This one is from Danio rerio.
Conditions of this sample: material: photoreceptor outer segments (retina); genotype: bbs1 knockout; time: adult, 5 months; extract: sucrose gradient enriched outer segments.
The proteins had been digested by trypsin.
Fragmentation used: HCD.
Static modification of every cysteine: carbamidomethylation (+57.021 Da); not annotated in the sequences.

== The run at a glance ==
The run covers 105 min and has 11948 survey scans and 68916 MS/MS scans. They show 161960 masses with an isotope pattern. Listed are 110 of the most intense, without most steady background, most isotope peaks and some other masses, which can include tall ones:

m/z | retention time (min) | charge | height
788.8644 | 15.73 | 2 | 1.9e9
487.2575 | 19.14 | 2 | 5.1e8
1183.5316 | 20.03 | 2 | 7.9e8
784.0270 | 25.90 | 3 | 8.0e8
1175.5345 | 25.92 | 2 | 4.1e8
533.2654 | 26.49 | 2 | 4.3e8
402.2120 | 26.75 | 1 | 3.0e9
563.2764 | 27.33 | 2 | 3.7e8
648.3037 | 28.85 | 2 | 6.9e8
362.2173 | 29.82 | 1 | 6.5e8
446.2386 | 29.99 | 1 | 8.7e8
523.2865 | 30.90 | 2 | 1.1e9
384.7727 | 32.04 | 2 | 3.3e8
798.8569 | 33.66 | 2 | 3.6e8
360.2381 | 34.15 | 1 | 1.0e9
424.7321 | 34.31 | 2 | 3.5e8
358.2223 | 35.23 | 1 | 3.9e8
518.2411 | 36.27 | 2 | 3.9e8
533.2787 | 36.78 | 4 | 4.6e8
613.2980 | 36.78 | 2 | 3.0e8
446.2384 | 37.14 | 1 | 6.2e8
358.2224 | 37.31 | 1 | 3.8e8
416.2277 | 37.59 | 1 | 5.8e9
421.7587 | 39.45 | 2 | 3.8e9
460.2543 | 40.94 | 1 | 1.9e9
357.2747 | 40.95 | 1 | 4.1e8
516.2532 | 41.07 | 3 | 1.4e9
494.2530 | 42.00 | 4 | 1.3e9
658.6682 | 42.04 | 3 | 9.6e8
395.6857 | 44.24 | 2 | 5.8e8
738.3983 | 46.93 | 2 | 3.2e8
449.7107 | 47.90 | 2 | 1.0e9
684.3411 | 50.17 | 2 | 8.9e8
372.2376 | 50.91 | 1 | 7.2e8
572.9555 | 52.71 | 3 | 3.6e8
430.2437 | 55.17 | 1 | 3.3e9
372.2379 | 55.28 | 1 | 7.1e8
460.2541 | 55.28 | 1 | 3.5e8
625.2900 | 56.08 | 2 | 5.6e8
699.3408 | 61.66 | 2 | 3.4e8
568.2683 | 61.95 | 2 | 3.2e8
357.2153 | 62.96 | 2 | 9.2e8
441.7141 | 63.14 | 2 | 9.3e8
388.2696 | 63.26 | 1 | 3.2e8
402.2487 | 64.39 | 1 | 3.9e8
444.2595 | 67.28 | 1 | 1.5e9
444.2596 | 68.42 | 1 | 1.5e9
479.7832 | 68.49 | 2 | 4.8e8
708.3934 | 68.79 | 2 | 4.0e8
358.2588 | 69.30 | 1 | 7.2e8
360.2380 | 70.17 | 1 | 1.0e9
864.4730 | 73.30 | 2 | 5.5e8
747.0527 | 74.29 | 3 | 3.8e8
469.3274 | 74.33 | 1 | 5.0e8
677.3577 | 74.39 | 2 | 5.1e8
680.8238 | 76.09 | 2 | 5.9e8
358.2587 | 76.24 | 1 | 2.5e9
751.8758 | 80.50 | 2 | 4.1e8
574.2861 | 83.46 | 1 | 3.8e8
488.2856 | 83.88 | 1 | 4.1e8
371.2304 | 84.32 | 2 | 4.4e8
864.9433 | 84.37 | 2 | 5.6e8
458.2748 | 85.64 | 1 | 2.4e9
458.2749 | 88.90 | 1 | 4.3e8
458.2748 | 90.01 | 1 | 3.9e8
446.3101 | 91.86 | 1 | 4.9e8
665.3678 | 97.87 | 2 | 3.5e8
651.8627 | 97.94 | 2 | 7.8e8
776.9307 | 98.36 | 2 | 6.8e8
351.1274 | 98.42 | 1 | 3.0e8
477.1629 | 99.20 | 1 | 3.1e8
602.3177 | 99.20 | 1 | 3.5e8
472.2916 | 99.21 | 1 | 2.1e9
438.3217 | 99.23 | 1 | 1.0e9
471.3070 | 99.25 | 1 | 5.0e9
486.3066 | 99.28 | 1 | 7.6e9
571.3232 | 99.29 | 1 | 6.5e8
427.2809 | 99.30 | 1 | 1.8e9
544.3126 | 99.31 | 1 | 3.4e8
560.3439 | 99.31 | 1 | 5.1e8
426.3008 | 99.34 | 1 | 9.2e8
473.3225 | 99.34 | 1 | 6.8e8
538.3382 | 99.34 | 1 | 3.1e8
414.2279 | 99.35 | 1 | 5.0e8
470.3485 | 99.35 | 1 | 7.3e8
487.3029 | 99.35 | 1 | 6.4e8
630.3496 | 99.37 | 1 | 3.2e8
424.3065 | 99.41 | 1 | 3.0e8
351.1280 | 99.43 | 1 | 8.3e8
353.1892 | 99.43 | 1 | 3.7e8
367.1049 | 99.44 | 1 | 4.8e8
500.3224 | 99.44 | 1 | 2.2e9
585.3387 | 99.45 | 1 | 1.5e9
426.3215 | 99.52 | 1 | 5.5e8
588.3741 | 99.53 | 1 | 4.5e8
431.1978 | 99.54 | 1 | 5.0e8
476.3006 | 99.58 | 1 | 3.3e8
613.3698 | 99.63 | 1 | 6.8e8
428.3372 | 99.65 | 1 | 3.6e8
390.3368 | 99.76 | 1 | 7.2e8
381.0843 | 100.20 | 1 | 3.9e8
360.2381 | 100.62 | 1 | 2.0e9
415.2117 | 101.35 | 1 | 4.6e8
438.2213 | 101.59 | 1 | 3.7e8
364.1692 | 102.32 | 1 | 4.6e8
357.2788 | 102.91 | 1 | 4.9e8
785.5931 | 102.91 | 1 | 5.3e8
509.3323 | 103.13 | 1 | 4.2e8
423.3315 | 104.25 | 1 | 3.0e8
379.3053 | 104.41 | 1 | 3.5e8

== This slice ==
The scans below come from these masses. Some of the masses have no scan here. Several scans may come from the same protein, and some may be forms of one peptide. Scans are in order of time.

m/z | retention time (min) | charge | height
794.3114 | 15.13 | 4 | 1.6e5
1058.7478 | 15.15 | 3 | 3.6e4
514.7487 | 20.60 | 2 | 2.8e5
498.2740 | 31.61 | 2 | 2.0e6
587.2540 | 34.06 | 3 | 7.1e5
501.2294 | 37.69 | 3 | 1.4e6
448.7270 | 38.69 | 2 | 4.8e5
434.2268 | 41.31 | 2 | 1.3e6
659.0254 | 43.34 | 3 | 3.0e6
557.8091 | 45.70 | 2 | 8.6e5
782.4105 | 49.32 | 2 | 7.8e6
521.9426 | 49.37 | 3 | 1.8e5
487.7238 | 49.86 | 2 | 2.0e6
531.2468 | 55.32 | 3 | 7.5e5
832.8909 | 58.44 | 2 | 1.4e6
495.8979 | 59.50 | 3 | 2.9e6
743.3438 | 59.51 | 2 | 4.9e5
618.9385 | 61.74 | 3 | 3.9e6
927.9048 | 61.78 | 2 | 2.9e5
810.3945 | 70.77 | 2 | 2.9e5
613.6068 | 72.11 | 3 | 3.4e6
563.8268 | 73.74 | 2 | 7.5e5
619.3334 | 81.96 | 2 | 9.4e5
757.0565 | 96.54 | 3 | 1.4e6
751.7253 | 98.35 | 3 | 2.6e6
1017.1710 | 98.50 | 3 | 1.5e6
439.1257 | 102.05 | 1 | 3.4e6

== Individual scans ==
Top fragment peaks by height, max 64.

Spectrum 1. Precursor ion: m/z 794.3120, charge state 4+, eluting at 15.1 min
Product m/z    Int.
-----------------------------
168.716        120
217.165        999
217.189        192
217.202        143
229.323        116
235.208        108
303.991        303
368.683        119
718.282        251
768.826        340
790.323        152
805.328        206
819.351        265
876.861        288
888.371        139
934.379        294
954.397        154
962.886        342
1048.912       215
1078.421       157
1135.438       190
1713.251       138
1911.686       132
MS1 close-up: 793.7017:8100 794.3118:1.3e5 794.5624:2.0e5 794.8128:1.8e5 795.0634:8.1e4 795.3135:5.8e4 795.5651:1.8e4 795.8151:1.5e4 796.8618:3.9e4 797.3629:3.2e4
Possible peptides:
1. KSEEEDSTGDGDGDDTAENGDKDDNTSNEK, good, 90%
From: Calnexin (canx, F1QKS4)
Peak assignments: 718.282 b6; 768.826 y14²⁺; 790.323 y7-NH3; 805.328 b7; 819.351 y15²⁺; 876.861 y16²⁺; 934.379 y17²⁺; 962.886 y18²⁺; 1048.912 y20²⁺; 1078.421 b10; 1135.438 b11

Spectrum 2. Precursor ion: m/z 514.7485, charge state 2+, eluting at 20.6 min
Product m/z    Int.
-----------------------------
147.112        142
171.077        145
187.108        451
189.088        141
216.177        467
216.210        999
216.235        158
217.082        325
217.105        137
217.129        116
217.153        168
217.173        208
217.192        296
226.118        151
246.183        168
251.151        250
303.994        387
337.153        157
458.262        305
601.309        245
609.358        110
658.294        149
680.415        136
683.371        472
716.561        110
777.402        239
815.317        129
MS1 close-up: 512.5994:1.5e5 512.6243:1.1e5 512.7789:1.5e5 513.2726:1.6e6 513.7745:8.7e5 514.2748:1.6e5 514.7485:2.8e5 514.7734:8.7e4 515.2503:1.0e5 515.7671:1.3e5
Possible peptides:
1. TDEPQPDVK, firm, 99%
From: Calnexin (canx, F1QKS4)
Peak assignments: 147.112 y1; 189.088 a2; 217.082 b2; 246.183 y2; 458.262 y4; 683.371 y6

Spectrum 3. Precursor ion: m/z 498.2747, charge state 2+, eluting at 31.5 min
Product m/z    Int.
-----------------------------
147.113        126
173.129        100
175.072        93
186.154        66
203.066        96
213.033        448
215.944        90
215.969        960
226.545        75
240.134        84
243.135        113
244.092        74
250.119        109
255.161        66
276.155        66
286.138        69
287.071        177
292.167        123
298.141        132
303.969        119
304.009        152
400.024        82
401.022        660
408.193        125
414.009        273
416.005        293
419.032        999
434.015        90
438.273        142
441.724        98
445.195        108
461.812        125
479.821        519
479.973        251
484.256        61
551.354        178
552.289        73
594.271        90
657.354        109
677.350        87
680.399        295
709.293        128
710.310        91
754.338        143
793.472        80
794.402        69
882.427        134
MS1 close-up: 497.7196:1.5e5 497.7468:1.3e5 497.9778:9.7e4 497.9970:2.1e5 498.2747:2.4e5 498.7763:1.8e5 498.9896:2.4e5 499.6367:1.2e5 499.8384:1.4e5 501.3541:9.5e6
Possible peptides:
1. DSLEIYKK, good, 90%
From: Clathrin coat assembly protein AP180 (snap91b, A0A286Y9N9)
Peak assignments: 147.113 y1; 175.072 a2; 203.066 b2; 298.141 b3-H2O; 438.273 y3; 445.195 b4; 551.354 y4; 680.399 y5; 793.472 y6

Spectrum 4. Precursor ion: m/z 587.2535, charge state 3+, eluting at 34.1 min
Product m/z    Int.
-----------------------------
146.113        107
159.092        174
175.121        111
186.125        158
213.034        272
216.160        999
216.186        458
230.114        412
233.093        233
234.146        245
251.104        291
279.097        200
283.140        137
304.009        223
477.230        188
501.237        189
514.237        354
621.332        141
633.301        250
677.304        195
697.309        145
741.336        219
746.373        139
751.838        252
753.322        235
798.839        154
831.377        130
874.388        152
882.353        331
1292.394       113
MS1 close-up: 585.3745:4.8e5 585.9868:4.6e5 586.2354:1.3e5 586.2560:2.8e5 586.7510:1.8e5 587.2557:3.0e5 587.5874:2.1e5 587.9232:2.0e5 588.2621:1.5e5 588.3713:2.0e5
Possible peptides:
1. YDGKWEVEEM(ox)QDSK, good, 90%
From: Calnexin (canx, F1QKS4)
Peak assignments: 159.092 imm W; 230.114 y4-H2O²⁺; 234.146 y2; 251.104 a2; 279.097 b2; 477.230 y4; 741.336 y12²⁺; 753.322 y6; 798.839 y13²⁺; 882.353 y7

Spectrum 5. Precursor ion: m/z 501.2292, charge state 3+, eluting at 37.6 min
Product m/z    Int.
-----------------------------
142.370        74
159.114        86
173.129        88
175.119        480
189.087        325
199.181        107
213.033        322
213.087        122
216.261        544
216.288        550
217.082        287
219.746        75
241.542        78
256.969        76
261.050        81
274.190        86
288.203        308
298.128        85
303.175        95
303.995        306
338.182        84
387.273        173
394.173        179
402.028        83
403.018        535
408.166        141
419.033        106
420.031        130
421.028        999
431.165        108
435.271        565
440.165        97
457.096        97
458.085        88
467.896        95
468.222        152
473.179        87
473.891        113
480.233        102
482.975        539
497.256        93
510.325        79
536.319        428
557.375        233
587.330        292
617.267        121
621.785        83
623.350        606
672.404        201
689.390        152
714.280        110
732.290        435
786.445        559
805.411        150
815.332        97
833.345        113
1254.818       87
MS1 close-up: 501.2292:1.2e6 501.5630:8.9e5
Possible peptides:
1. TGTHGYDM(ox)STFIR, firm, 99%
From: Clathrin coat assembly protein AP180 (snap91b, A0A286Y9N9)
Peak assignments: 175.119 y1; 288.203 y2; 303.175 y5-H2O²⁺; 431.165 b8-H2O²⁺; 435.271 y3; 440.165 b8²⁺; 473.179 internal HGYD; 536.319 y4; 617.267 b6; 621.785 y10²⁺; 623.350 y5; 714.280 b7-H2O; 732.290 b7; 815.332 b8-CH4SO

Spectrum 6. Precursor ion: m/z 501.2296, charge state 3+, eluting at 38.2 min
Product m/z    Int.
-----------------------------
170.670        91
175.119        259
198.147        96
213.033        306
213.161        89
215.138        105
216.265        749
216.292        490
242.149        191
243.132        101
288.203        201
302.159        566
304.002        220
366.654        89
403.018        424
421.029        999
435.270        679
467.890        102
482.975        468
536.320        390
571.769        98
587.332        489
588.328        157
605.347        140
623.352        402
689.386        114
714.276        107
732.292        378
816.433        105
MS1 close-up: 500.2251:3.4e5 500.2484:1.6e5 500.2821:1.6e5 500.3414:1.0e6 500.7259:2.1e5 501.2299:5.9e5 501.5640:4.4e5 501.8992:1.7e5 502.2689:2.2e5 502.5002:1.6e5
The same precursor as scan 5. The peaks in common include scan 5's b7, y1, y2, y3, y4 and y5.
Possible peptides:
1. TGTHGYDM(ox)STFIR, firm, 99%
From: Clathrin coat assembly protein AP180 (snap91b, A0A286Y9N9)
Peak assignments: 175.119 y1; 288.203 y2; 366.654 b7²⁺; 435.270 y3; 536.320 y4; 605.347 y5-H2O; 623.352 y5; 732.292 b7

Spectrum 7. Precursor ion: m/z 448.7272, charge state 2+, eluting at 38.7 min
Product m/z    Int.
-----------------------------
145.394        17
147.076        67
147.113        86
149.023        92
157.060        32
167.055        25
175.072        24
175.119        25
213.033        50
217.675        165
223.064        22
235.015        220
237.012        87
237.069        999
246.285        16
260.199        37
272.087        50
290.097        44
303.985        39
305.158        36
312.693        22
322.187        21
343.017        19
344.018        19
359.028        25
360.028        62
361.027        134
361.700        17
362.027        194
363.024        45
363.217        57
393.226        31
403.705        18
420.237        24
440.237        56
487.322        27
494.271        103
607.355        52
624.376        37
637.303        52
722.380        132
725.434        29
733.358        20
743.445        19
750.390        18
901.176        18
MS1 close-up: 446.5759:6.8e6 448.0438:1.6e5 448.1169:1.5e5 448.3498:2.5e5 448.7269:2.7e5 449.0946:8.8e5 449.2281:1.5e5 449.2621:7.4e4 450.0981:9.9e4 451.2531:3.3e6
Possible peptides:
1. SSDLTAFR, firm, 99%
From: NAD-dependent protein deacylase sirtuin-5, mitochondrial (sirt5, Q6DHI5)
Peak assignments: 147.076 a2; 157.060 b2-H2O; 175.072 b2; 175.119 y1; 272.087 b3-H2O; 290.097 b3; 305.158 y2-NH3; 322.187 y2; 393.226 y3; 494.271 y4; 607.355 y5; 722.380 y6

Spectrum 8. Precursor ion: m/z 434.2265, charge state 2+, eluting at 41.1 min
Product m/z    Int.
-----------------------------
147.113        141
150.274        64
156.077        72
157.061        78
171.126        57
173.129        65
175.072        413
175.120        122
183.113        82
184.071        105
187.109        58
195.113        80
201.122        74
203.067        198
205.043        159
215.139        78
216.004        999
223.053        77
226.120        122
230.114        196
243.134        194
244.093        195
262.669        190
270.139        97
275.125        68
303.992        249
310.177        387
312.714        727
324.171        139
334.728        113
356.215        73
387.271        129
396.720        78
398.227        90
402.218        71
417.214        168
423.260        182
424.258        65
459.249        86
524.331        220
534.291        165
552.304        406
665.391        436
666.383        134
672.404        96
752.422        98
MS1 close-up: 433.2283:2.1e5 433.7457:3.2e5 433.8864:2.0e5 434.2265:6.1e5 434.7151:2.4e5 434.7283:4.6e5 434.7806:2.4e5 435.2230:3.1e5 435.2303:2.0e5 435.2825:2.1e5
Compared with scan 3, the neutral mass is about 128.10 Da lighter. The peaks in common include that scan's b2 and y1. Shifted by that mass: that scan's y3 to 310.177 (y2 here), y4 to 423.260 (y3 here), y5 to 552.304 (y4 here), y6 to 665.391 (y5 here).
Possible peptides:
1. DSLEIYK, firm, 99%
From: Clathrin coat assembly protein AP180 (snap91b, A0A286Y9N9)
Peak assignments: 147.113 y1; 175.072 a2; 203.067 b2; 310.177 y2; 423.260 y3; 534.291 y4-H2O; 552.304 y4; 665.391 y5; 752.422 y6

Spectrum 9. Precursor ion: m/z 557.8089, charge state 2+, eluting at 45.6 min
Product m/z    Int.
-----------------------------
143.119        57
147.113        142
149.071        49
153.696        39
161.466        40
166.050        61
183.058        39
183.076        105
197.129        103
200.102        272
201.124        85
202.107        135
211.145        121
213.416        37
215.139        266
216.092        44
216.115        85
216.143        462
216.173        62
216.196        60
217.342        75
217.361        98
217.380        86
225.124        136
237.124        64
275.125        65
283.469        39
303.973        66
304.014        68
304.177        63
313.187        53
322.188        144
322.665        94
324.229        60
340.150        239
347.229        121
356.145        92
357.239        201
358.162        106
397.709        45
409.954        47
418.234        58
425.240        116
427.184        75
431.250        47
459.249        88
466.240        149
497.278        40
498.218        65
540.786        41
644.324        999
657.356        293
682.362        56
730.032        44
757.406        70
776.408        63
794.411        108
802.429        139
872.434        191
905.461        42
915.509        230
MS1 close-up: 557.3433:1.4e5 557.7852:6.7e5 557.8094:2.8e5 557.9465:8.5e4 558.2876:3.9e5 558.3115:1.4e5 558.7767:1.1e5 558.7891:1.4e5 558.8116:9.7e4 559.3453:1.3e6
Possible peptides:
1. AQLAQDDLIK, speculative, 35%
From: Ezrin b isoform X1 (ezrb, A0AC58I3R5), if the peptide is right
Peak assignments: 147.113 y1; 183.076 b2-NH3; 200.102 b2; 313.187 b3; 802.429 y7; 915.509 y8
Likely also present: ELDIPEEAAK, charge 2, m/z 557.79; its peaks: 358.162 b3; 644.324 y6; 757.406 y7; 872.434 y8

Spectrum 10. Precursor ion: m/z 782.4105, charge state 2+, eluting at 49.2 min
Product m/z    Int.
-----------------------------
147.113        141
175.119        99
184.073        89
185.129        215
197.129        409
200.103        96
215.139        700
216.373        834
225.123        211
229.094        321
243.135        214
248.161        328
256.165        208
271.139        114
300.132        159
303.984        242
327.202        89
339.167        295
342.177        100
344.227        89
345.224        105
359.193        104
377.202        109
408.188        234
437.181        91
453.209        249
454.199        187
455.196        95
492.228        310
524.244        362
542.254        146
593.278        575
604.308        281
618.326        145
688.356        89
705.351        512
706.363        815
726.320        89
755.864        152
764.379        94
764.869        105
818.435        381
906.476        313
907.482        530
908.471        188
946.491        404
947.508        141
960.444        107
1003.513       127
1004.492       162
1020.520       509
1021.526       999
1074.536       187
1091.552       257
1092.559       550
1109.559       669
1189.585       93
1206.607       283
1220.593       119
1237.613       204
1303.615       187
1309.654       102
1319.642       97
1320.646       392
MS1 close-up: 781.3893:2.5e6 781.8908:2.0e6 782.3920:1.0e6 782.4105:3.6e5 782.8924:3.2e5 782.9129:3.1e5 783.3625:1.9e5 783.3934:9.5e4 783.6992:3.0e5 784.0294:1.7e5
Possible peptides:
1. IAAAQYQLTGSDVAR, firm, 99%
From: Clathrin coat assembly protein AP180 (snap91b, A0A286Y9N9)
Peak assignments: 175.119 y1; 185.129 b2; 256.165 b3; 271.139 internal AAQ; 327.202 b4; 342.177 internal AAAQ; 345.224 y3; 359.193 internal LTGS; 604.308 y6; 618.326 b6; 705.351 y7; 818.435 y8; 946.491 y9; 1091.552 y10-H2O; 1109.559 y10; 1220.593 y11-NH3; 1237.613 y11
Likely also present: EINNANSILTDETK, charge 2, m/z 781.39; its peaks: 147.113 y1; 243.135 b2; 248.161 y2; 377.202 y3; 492.228 y4; 542.254 b5; 593.278 y5; 706.363 y6; 906.476 y8; 1020.520 y9; 1319.642 y12

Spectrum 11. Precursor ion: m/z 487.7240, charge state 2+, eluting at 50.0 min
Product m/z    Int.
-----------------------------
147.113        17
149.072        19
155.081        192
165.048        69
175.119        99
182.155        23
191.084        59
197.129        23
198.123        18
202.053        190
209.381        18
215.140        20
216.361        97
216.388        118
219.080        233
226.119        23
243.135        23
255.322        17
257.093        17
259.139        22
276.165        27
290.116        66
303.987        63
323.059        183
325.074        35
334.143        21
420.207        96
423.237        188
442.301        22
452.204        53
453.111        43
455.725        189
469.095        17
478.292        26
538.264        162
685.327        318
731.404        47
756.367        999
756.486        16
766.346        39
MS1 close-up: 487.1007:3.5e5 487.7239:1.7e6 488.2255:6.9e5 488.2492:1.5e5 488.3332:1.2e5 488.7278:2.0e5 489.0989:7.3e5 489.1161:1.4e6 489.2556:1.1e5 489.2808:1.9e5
Possible peptides:
1. AM(ox)AFDFTR, firm, 99%
From: Clathrin coat assembly protein AP180 (snap91b, A0A286Y9N9)
Peak assignments: 155.081 b2-CH4SO; 175.119 y1; 191.084 a2; 219.080 b2; 226.119 b3-CH4SO; 259.139 y2-NH3; 276.165 y2; 290.116 b3; 420.207 y7-CH4SO²⁺; 423.237 y3; 452.204 y7²⁺; 455.725 p-CH4SO²⁺; 538.264 y4; 685.327 y5; 756.367 y6

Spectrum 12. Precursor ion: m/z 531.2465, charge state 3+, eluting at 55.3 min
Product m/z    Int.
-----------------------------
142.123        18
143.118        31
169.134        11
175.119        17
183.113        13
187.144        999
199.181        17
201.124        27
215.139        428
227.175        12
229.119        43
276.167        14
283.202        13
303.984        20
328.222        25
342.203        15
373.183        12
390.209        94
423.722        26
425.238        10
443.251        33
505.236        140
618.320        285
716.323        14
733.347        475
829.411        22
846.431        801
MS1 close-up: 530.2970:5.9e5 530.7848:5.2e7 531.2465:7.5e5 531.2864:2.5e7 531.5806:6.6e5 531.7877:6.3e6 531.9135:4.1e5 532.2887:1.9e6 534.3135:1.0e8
Possible peptides:
1. CYFAFGLDDGSLAR, fair, 70%
From: Immunity-related GTPase family, e4 isoform X1 (irge4, A0AB32T7R9), if the peptide is right
Peak assignments: 175.119 y1; 183.113 internal SL-H2O; 201.124 internal SL; 229.119 internal LD; 423.722 y8²⁺; 618.320 y6; 716.323 y7-NH3; 733.347 y7; 829.411 y8-NH3; 846.431 y8
Likely also present: TLLDIDNTR, charge 2, m/z 530.78; its peaks: 215.139 b2; 276.167 y2; 328.222 b3; 390.209 y3; 443.251 b4; 505.236 y4

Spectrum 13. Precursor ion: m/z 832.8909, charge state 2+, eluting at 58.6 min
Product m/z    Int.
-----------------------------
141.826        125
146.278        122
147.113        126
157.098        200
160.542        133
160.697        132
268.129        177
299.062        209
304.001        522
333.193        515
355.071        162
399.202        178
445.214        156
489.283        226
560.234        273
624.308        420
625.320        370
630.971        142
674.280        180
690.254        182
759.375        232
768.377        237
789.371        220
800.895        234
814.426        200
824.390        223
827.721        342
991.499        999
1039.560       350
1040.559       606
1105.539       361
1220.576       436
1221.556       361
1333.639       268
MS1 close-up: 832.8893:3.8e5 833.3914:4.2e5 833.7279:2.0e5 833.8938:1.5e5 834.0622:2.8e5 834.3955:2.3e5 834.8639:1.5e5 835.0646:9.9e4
Possible peptides:
1. SPM(ox)IDNPNYQGVWK, firm, 99%
From: Calnexin (canx, F1QKS4)
Peak assignments: 147.113 y1; 157.098 a2; 268.129 b3-CH4SO; 333.193 y2; 445.214 b4; 489.283 y4; 560.234 b5; 674.280 b6; 789.371 y13²⁺; 800.895 p-CH4SO²⁺; 824.390 p-NH3²⁺; 991.499 y8; 1105.539 y9; 1220.576 y10; 1333.639 y11

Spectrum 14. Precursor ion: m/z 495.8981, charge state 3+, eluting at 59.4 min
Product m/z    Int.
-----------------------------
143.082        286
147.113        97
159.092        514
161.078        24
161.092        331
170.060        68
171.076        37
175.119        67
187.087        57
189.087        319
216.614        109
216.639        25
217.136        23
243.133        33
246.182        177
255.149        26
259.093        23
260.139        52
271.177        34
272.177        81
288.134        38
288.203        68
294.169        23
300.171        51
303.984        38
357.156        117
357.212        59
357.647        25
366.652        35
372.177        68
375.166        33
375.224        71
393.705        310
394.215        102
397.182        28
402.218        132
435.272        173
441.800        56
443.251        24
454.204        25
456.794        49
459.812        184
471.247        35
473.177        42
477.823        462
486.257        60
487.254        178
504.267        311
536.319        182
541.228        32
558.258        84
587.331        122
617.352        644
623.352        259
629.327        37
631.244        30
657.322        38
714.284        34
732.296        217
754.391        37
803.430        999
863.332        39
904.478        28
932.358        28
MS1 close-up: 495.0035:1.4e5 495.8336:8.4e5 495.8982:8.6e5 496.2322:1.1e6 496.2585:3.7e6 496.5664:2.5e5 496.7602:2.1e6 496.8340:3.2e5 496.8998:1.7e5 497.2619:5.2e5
Against scan 5, this peptide measures about 15.99 Da lighter. Recurring here: scan 5's b7, y1, y2, y3, y4 and y5.
Possible peptides:
1. TGTHGYDMSTFIR, firm, 99%
From: Clathrin coat assembly protein AP180 (snap91b, A0A286Y9N9)
Peak assignments: 175.119 y1; 271.177 y2-NH3; 288.203 y2; 357.647 b7-H2O²⁺; 366.652 b7²⁺; 397.182 b4; 435.272 y3; 454.204 b5; 536.319 y4; 623.352 y5; 714.284 b7-H2O; 732.296 b7; 754.391 y6; 863.332 b8; 932.358 b9-H2O
Likely also present: STWLEEVK, charge 2, m/z 496.26; its peaks: 147.113 y1; 189.087 b2; 246.182 y2; 375.166 b3; 375.224 y3; 504.267 y4; 617.352 y5; 803.430 y6; 904.478 y7

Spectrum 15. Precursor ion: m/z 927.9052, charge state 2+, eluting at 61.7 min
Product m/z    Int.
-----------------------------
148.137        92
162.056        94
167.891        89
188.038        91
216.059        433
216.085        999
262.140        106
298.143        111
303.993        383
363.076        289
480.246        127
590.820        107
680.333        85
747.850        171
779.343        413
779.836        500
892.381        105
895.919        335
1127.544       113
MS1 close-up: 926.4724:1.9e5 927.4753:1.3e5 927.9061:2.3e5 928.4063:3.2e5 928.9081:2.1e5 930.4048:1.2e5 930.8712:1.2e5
Possible peptides:
1. APEPM(ox)GEHYFAEAFDK, good, 90%
From: Calnexin (canx, F1QKS4)
Peak assignments: 262.140 y2; 298.143 b3; 480.246 y4; 680.333 y6; 779.343 y13²⁺; 892.381 y15²⁺

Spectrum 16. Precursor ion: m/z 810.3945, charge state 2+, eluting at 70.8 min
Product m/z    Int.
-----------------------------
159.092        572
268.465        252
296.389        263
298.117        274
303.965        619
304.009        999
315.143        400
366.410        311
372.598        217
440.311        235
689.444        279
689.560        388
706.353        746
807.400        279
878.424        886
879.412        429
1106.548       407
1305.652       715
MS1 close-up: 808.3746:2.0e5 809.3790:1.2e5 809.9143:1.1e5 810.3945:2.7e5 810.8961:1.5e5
Possible peptides:
1. WQAQDLATPEAFSR, good, 90%
From: NAD-dependent protein deacylase sirtuin-5, mitochondrial (sirt5, Q6DHI5)
Peak assignments: 159.092 imm W; 298.117 b2-NH3; 315.143 b2; 706.353 y6; 807.400 y7; 878.424 y8; 1106.548 y10; 1305.652 y12

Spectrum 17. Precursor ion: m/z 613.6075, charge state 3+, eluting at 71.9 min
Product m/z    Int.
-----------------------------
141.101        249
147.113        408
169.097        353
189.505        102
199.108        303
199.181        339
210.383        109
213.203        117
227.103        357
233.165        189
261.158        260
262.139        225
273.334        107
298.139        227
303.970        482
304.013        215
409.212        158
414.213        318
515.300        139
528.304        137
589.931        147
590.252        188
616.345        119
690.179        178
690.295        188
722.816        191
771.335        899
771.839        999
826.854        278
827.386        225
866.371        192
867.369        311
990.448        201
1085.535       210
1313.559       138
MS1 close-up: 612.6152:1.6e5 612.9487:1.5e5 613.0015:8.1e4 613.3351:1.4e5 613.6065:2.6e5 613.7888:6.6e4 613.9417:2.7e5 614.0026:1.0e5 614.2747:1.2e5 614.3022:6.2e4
Compared with scan 15, this peptide measures about 16.00 Da lighter. Shared peaks include scan 15's b3 and y2. Shifted by that mass, divided by the ion's charge: scan 15's y13²⁺ to 771.335.
Possible peptides:
1. APEPMGEHYFAEAFDK, firm, 99%
From: Calnexin (canx, F1QKS4)
Peak assignments: 141.101 a2; 147.113 y1; 169.097 b2; 262.139 y2; 298.139 b3; 409.212 y3; 589.931 y15³⁺; 722.816 y12²⁺; 771.335 y13²⁺; 771.839 y13²⁺+i; 826.854 y14-H2O²⁺; 827.386 y7; 990.448 y8; 1313.559 y11

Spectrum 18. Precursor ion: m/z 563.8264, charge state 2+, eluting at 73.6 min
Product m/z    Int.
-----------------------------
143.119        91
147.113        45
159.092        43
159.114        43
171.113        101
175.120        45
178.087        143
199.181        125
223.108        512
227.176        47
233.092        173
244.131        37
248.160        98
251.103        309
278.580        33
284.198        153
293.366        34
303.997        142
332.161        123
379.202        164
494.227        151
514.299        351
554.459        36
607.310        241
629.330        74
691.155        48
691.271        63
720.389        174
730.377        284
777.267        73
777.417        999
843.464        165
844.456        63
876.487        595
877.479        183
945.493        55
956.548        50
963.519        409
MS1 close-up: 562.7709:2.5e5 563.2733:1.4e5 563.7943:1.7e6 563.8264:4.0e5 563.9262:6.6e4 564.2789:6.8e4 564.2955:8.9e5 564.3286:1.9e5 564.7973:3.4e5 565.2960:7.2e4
Possible peptides:
1. GLLITDPIER, good, 90%
2. GLLLTDPIER, speculative, 5%
The I/L forms fit the peaks equally well.
From: Golgin subfamily A member 7 (golga7, A8E5H4)
Peak assignments for the leading candidate: 143.119 a2; 171.113 b2; 175.120 y1; 284.198 b3; 514.299 y4; 629.330 y5; 730.377 y6; 843.464 y7; 956.548 y8
Likely also present: YSVGLLDMTK, charge 2, m/z 563.79; its peaks: 147.113 y1; 248.160 y2; 251.103 b2; 379.202 y3; 494.227 y4; 777.417 y7; 876.487 y8; 963.519 y9

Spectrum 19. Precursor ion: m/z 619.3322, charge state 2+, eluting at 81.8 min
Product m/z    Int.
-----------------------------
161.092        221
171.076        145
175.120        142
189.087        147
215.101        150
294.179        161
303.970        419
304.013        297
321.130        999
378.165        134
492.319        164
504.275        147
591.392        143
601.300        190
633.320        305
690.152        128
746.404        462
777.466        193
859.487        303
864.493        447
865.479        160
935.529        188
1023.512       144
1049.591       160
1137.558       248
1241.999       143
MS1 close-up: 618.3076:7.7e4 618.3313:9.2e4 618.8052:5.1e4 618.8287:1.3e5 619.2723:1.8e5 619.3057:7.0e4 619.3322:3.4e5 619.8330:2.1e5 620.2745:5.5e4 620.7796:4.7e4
Possible peptides:
1. STNASWVVVFK, firm, 99%
From: Clathrin coat assembly protein AP180 (snap91b, A0A286Y9N9)
Peak assignments: 161.092 a2; 171.076 b2-H2O; 189.087 b2; 294.179 y2; 492.319 y4; 591.392 y5; 777.466 y6; 864.493 y7; 935.529 y8; 1049.591 y9

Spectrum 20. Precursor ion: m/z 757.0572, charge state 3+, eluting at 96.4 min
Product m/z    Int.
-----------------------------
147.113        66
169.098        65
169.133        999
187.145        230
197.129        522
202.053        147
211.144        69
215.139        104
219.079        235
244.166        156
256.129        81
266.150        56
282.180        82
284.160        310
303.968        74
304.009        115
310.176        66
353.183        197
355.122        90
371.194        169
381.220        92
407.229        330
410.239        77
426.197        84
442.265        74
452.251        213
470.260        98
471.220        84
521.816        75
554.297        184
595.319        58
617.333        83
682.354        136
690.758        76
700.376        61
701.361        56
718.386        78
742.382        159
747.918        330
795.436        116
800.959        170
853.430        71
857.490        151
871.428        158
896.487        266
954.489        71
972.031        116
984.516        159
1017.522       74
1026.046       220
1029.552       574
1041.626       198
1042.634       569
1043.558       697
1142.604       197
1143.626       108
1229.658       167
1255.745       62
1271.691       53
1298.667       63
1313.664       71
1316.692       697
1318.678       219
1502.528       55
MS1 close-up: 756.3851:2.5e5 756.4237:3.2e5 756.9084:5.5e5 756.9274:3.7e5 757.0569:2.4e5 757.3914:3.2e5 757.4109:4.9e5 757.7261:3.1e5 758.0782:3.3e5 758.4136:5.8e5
Possible peptides:
1. AM(ox)PALQTQVDTLLEFDVHPK, good, 90%
From: Clathrin coat assembly protein AP180 (snap91b, A0A286Y9N9)
Peak assignments: 147.113 y1; 219.079 b2; 244.166 y2; 381.220 y3; 595.319 y5; 742.382 y6; 853.430 y7-H2O; 871.428 y7; 984.516 y8; 1017.522 y18-NH3²⁺; 1026.046 y18²⁺; 1313.664 y11

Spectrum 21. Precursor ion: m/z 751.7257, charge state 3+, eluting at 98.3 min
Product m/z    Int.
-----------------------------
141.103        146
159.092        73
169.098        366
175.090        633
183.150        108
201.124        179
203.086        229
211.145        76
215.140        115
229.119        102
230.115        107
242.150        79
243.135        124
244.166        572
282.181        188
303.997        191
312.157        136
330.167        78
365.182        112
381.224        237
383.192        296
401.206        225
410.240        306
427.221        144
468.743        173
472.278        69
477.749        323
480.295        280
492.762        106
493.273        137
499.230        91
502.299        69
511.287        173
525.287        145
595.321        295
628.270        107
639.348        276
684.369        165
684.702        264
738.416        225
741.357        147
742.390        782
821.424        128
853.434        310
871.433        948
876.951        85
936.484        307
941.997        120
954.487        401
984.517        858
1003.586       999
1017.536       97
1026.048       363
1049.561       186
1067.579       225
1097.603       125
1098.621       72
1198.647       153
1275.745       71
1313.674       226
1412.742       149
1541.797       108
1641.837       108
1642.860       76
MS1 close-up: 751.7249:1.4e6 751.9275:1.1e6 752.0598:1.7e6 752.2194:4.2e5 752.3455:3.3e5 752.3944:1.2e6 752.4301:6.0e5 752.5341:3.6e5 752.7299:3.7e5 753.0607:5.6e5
Relative to scan 20, the neutral mass is about 15.99 Da lighter. The peaks in common include that scan's y2, y3, y5, y6, y7, y8, y11 and y18²⁺. Moved by the same mass: that scan's b2 to 203.086.
Possible peptides:
1. AMPALQTQVDTLLEFDVHPK, firm, 99%
From: Clathrin coat assembly protein AP180 (snap91b, A0A286Y9N9)
Peak assignments: 141.103 internal PA-CO; 169.098 internal PA; 175.090 a2; 203.086 b2; 215.140 internal TL; 230.115 internal QT; 242.150 internal LQ; 243.135 internal LE; 244.166 y2; 282.181 internal PAL; 312.157 internal DTL-H2O; 330.167 internal DTL; 381.224 y3; 410.240 internal PALQ; 480.295 y4; 492.762 y8²⁺; 499.230 internal FDVH; 511.287 internal PALQT; 595.321 y5; 639.348 internal PALQTQ; 684.369 y18³⁺; 684.702 y18³⁺+i; 742.390 y6; 821.424 y14²⁺; 871.433 y7; 876.951 y15-NH3²⁺; 941.997 y16²⁺; 984.517 y8; 1017.536 y18-NH3²⁺; 1026.048 y18²⁺; 1097.603 y9; 1198.647 y10; 1313.674 y11; 1412.742 y12; 1641.837 y14

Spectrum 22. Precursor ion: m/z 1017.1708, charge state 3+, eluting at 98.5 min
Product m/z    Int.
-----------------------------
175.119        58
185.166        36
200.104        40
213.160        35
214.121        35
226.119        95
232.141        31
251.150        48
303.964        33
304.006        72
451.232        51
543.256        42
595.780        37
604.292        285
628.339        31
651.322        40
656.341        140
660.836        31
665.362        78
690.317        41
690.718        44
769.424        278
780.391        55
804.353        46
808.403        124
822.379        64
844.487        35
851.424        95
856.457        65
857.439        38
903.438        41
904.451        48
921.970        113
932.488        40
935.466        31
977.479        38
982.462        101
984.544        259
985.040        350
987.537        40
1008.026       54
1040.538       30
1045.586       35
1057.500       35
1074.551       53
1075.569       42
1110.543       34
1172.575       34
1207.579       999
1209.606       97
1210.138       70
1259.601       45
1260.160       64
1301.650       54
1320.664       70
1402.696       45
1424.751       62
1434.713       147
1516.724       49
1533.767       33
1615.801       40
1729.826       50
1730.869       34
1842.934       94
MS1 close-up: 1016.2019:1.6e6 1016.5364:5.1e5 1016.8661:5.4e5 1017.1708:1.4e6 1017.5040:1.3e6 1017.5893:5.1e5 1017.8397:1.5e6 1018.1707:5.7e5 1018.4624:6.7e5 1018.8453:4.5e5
Possible peptides:
1. HLEYLISTTNETNVNIPQMADTLFER, firm, 99%
From: Clathrin coat assembly protein AP180 (snap91b, A0A286Y9N9)
Peak assignments: 175.119 y1; 214.121 internal NV; 226.119 y3²⁺; 251.150 b2; 451.232 y3; 543.256 b4; 595.780 y10-NH3²⁺; 604.292 y10²⁺; 651.322 b11²⁺; 656.341 b5; 660.836 y11²⁺; 665.362 y5; 769.424 b6; 780.391 y6; 808.403 b14²⁺; 851.424 y7; 856.457 b7; 921.970 b16²⁺; 982.462 y8; 1040.538 b9-H2O; 1207.579 y10; 1301.650 b11; 1320.664 y11; 1402.696 b12; 1434.713 y12; 1516.724 b13; 1533.767 y13; 1615.801 b14; 1729.826 b15; 1730.869 y15-H2O; 1842.934 b16

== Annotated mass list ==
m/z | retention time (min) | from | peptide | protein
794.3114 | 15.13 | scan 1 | KSEEEDSTGDGDGDDTAENGDKDDNTSNEK | canx
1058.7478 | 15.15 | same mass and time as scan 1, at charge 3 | KSEEEDSTGDGDGDDTAENGDKDDNTSNEK | canx
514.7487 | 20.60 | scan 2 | TDEPQPDVK | canx
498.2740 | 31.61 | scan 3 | DSLEIYKK | snap91b
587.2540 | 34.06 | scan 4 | YDGKWEVEEM(ox)QDSK | canx
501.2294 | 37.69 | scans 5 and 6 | TGTHGYDM(ox)STFIR | snap91b
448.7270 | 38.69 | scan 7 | SSDLTAFR | sirt5
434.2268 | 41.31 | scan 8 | DSLEIYK | snap91b
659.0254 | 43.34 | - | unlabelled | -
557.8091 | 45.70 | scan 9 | AQLAQDDLIK (only a guess) | ezrb, if the peptide is right
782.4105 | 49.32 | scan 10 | IAAAQYQLTGSDVAR | snap91b
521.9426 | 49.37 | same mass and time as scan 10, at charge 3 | IAAAQYQLTGSDVAR | snap91b
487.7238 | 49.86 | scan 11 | AM(ox)AFDFTR | snap91b
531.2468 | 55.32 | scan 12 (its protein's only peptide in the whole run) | CYFAFGLDDGSLAR (uncertain) | irge4, if the peptide is right (rests on one peptide)
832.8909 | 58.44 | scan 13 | SPM(ox)IDNPNYQGVWK | canx
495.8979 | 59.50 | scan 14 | TGTHGYDMSTFIR | snap91b
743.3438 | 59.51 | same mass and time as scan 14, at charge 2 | TGTHGYDMSTFIR | snap91b
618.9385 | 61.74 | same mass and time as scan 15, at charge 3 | APEPM(ox)GEHYFAEAFDK | canx
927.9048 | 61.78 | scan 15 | APEPM(ox)GEHYFAEAFDK | canx
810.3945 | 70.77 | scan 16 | WQAQDLATPEAFSR | sirt5
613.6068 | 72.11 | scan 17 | APEPMGEHYFAEAFDK | canx
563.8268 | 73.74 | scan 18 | GLLITDPIER | golga7
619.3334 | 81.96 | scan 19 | STNASWVVVFK | snap91b
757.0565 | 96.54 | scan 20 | AM(ox)PALQTQVDTLLEFDVHPK | snap91b
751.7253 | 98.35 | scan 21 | AMPALQTQVDTLLEFDVHPK | snap91b
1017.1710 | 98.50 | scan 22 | HLEYLISTTNETNVNIPQMADTLFER | snap91b
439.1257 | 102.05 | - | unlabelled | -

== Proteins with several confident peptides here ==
- Scans 1, 2, 4, 13, 15 and 17: 5 peptides of Calnexin (canx, F1QKS4). These scans cover residues 70-85, 108-121, 393-406, 528-536 and 553-582 of its 600 residues.
- Scans 3, 5, 6, 8, 10, 11, 14, 19, 20, 21 and 22: 8 peptides of Clathrin coat assembly protein AP180 (snap91b, A0A286Y9N9). These scans cover residues 10-24, 41-77, 113-125, 140-147, 167-186 and 232-239 of its 545 residues.
- Scans 7 and 16: 2 peptides of NAD-dependent protein deacylase sirtuin-5, mitochondrial (sirt5, Q6DHI5). These scans cover residues 33-40 and 76-89 of its 305 residues.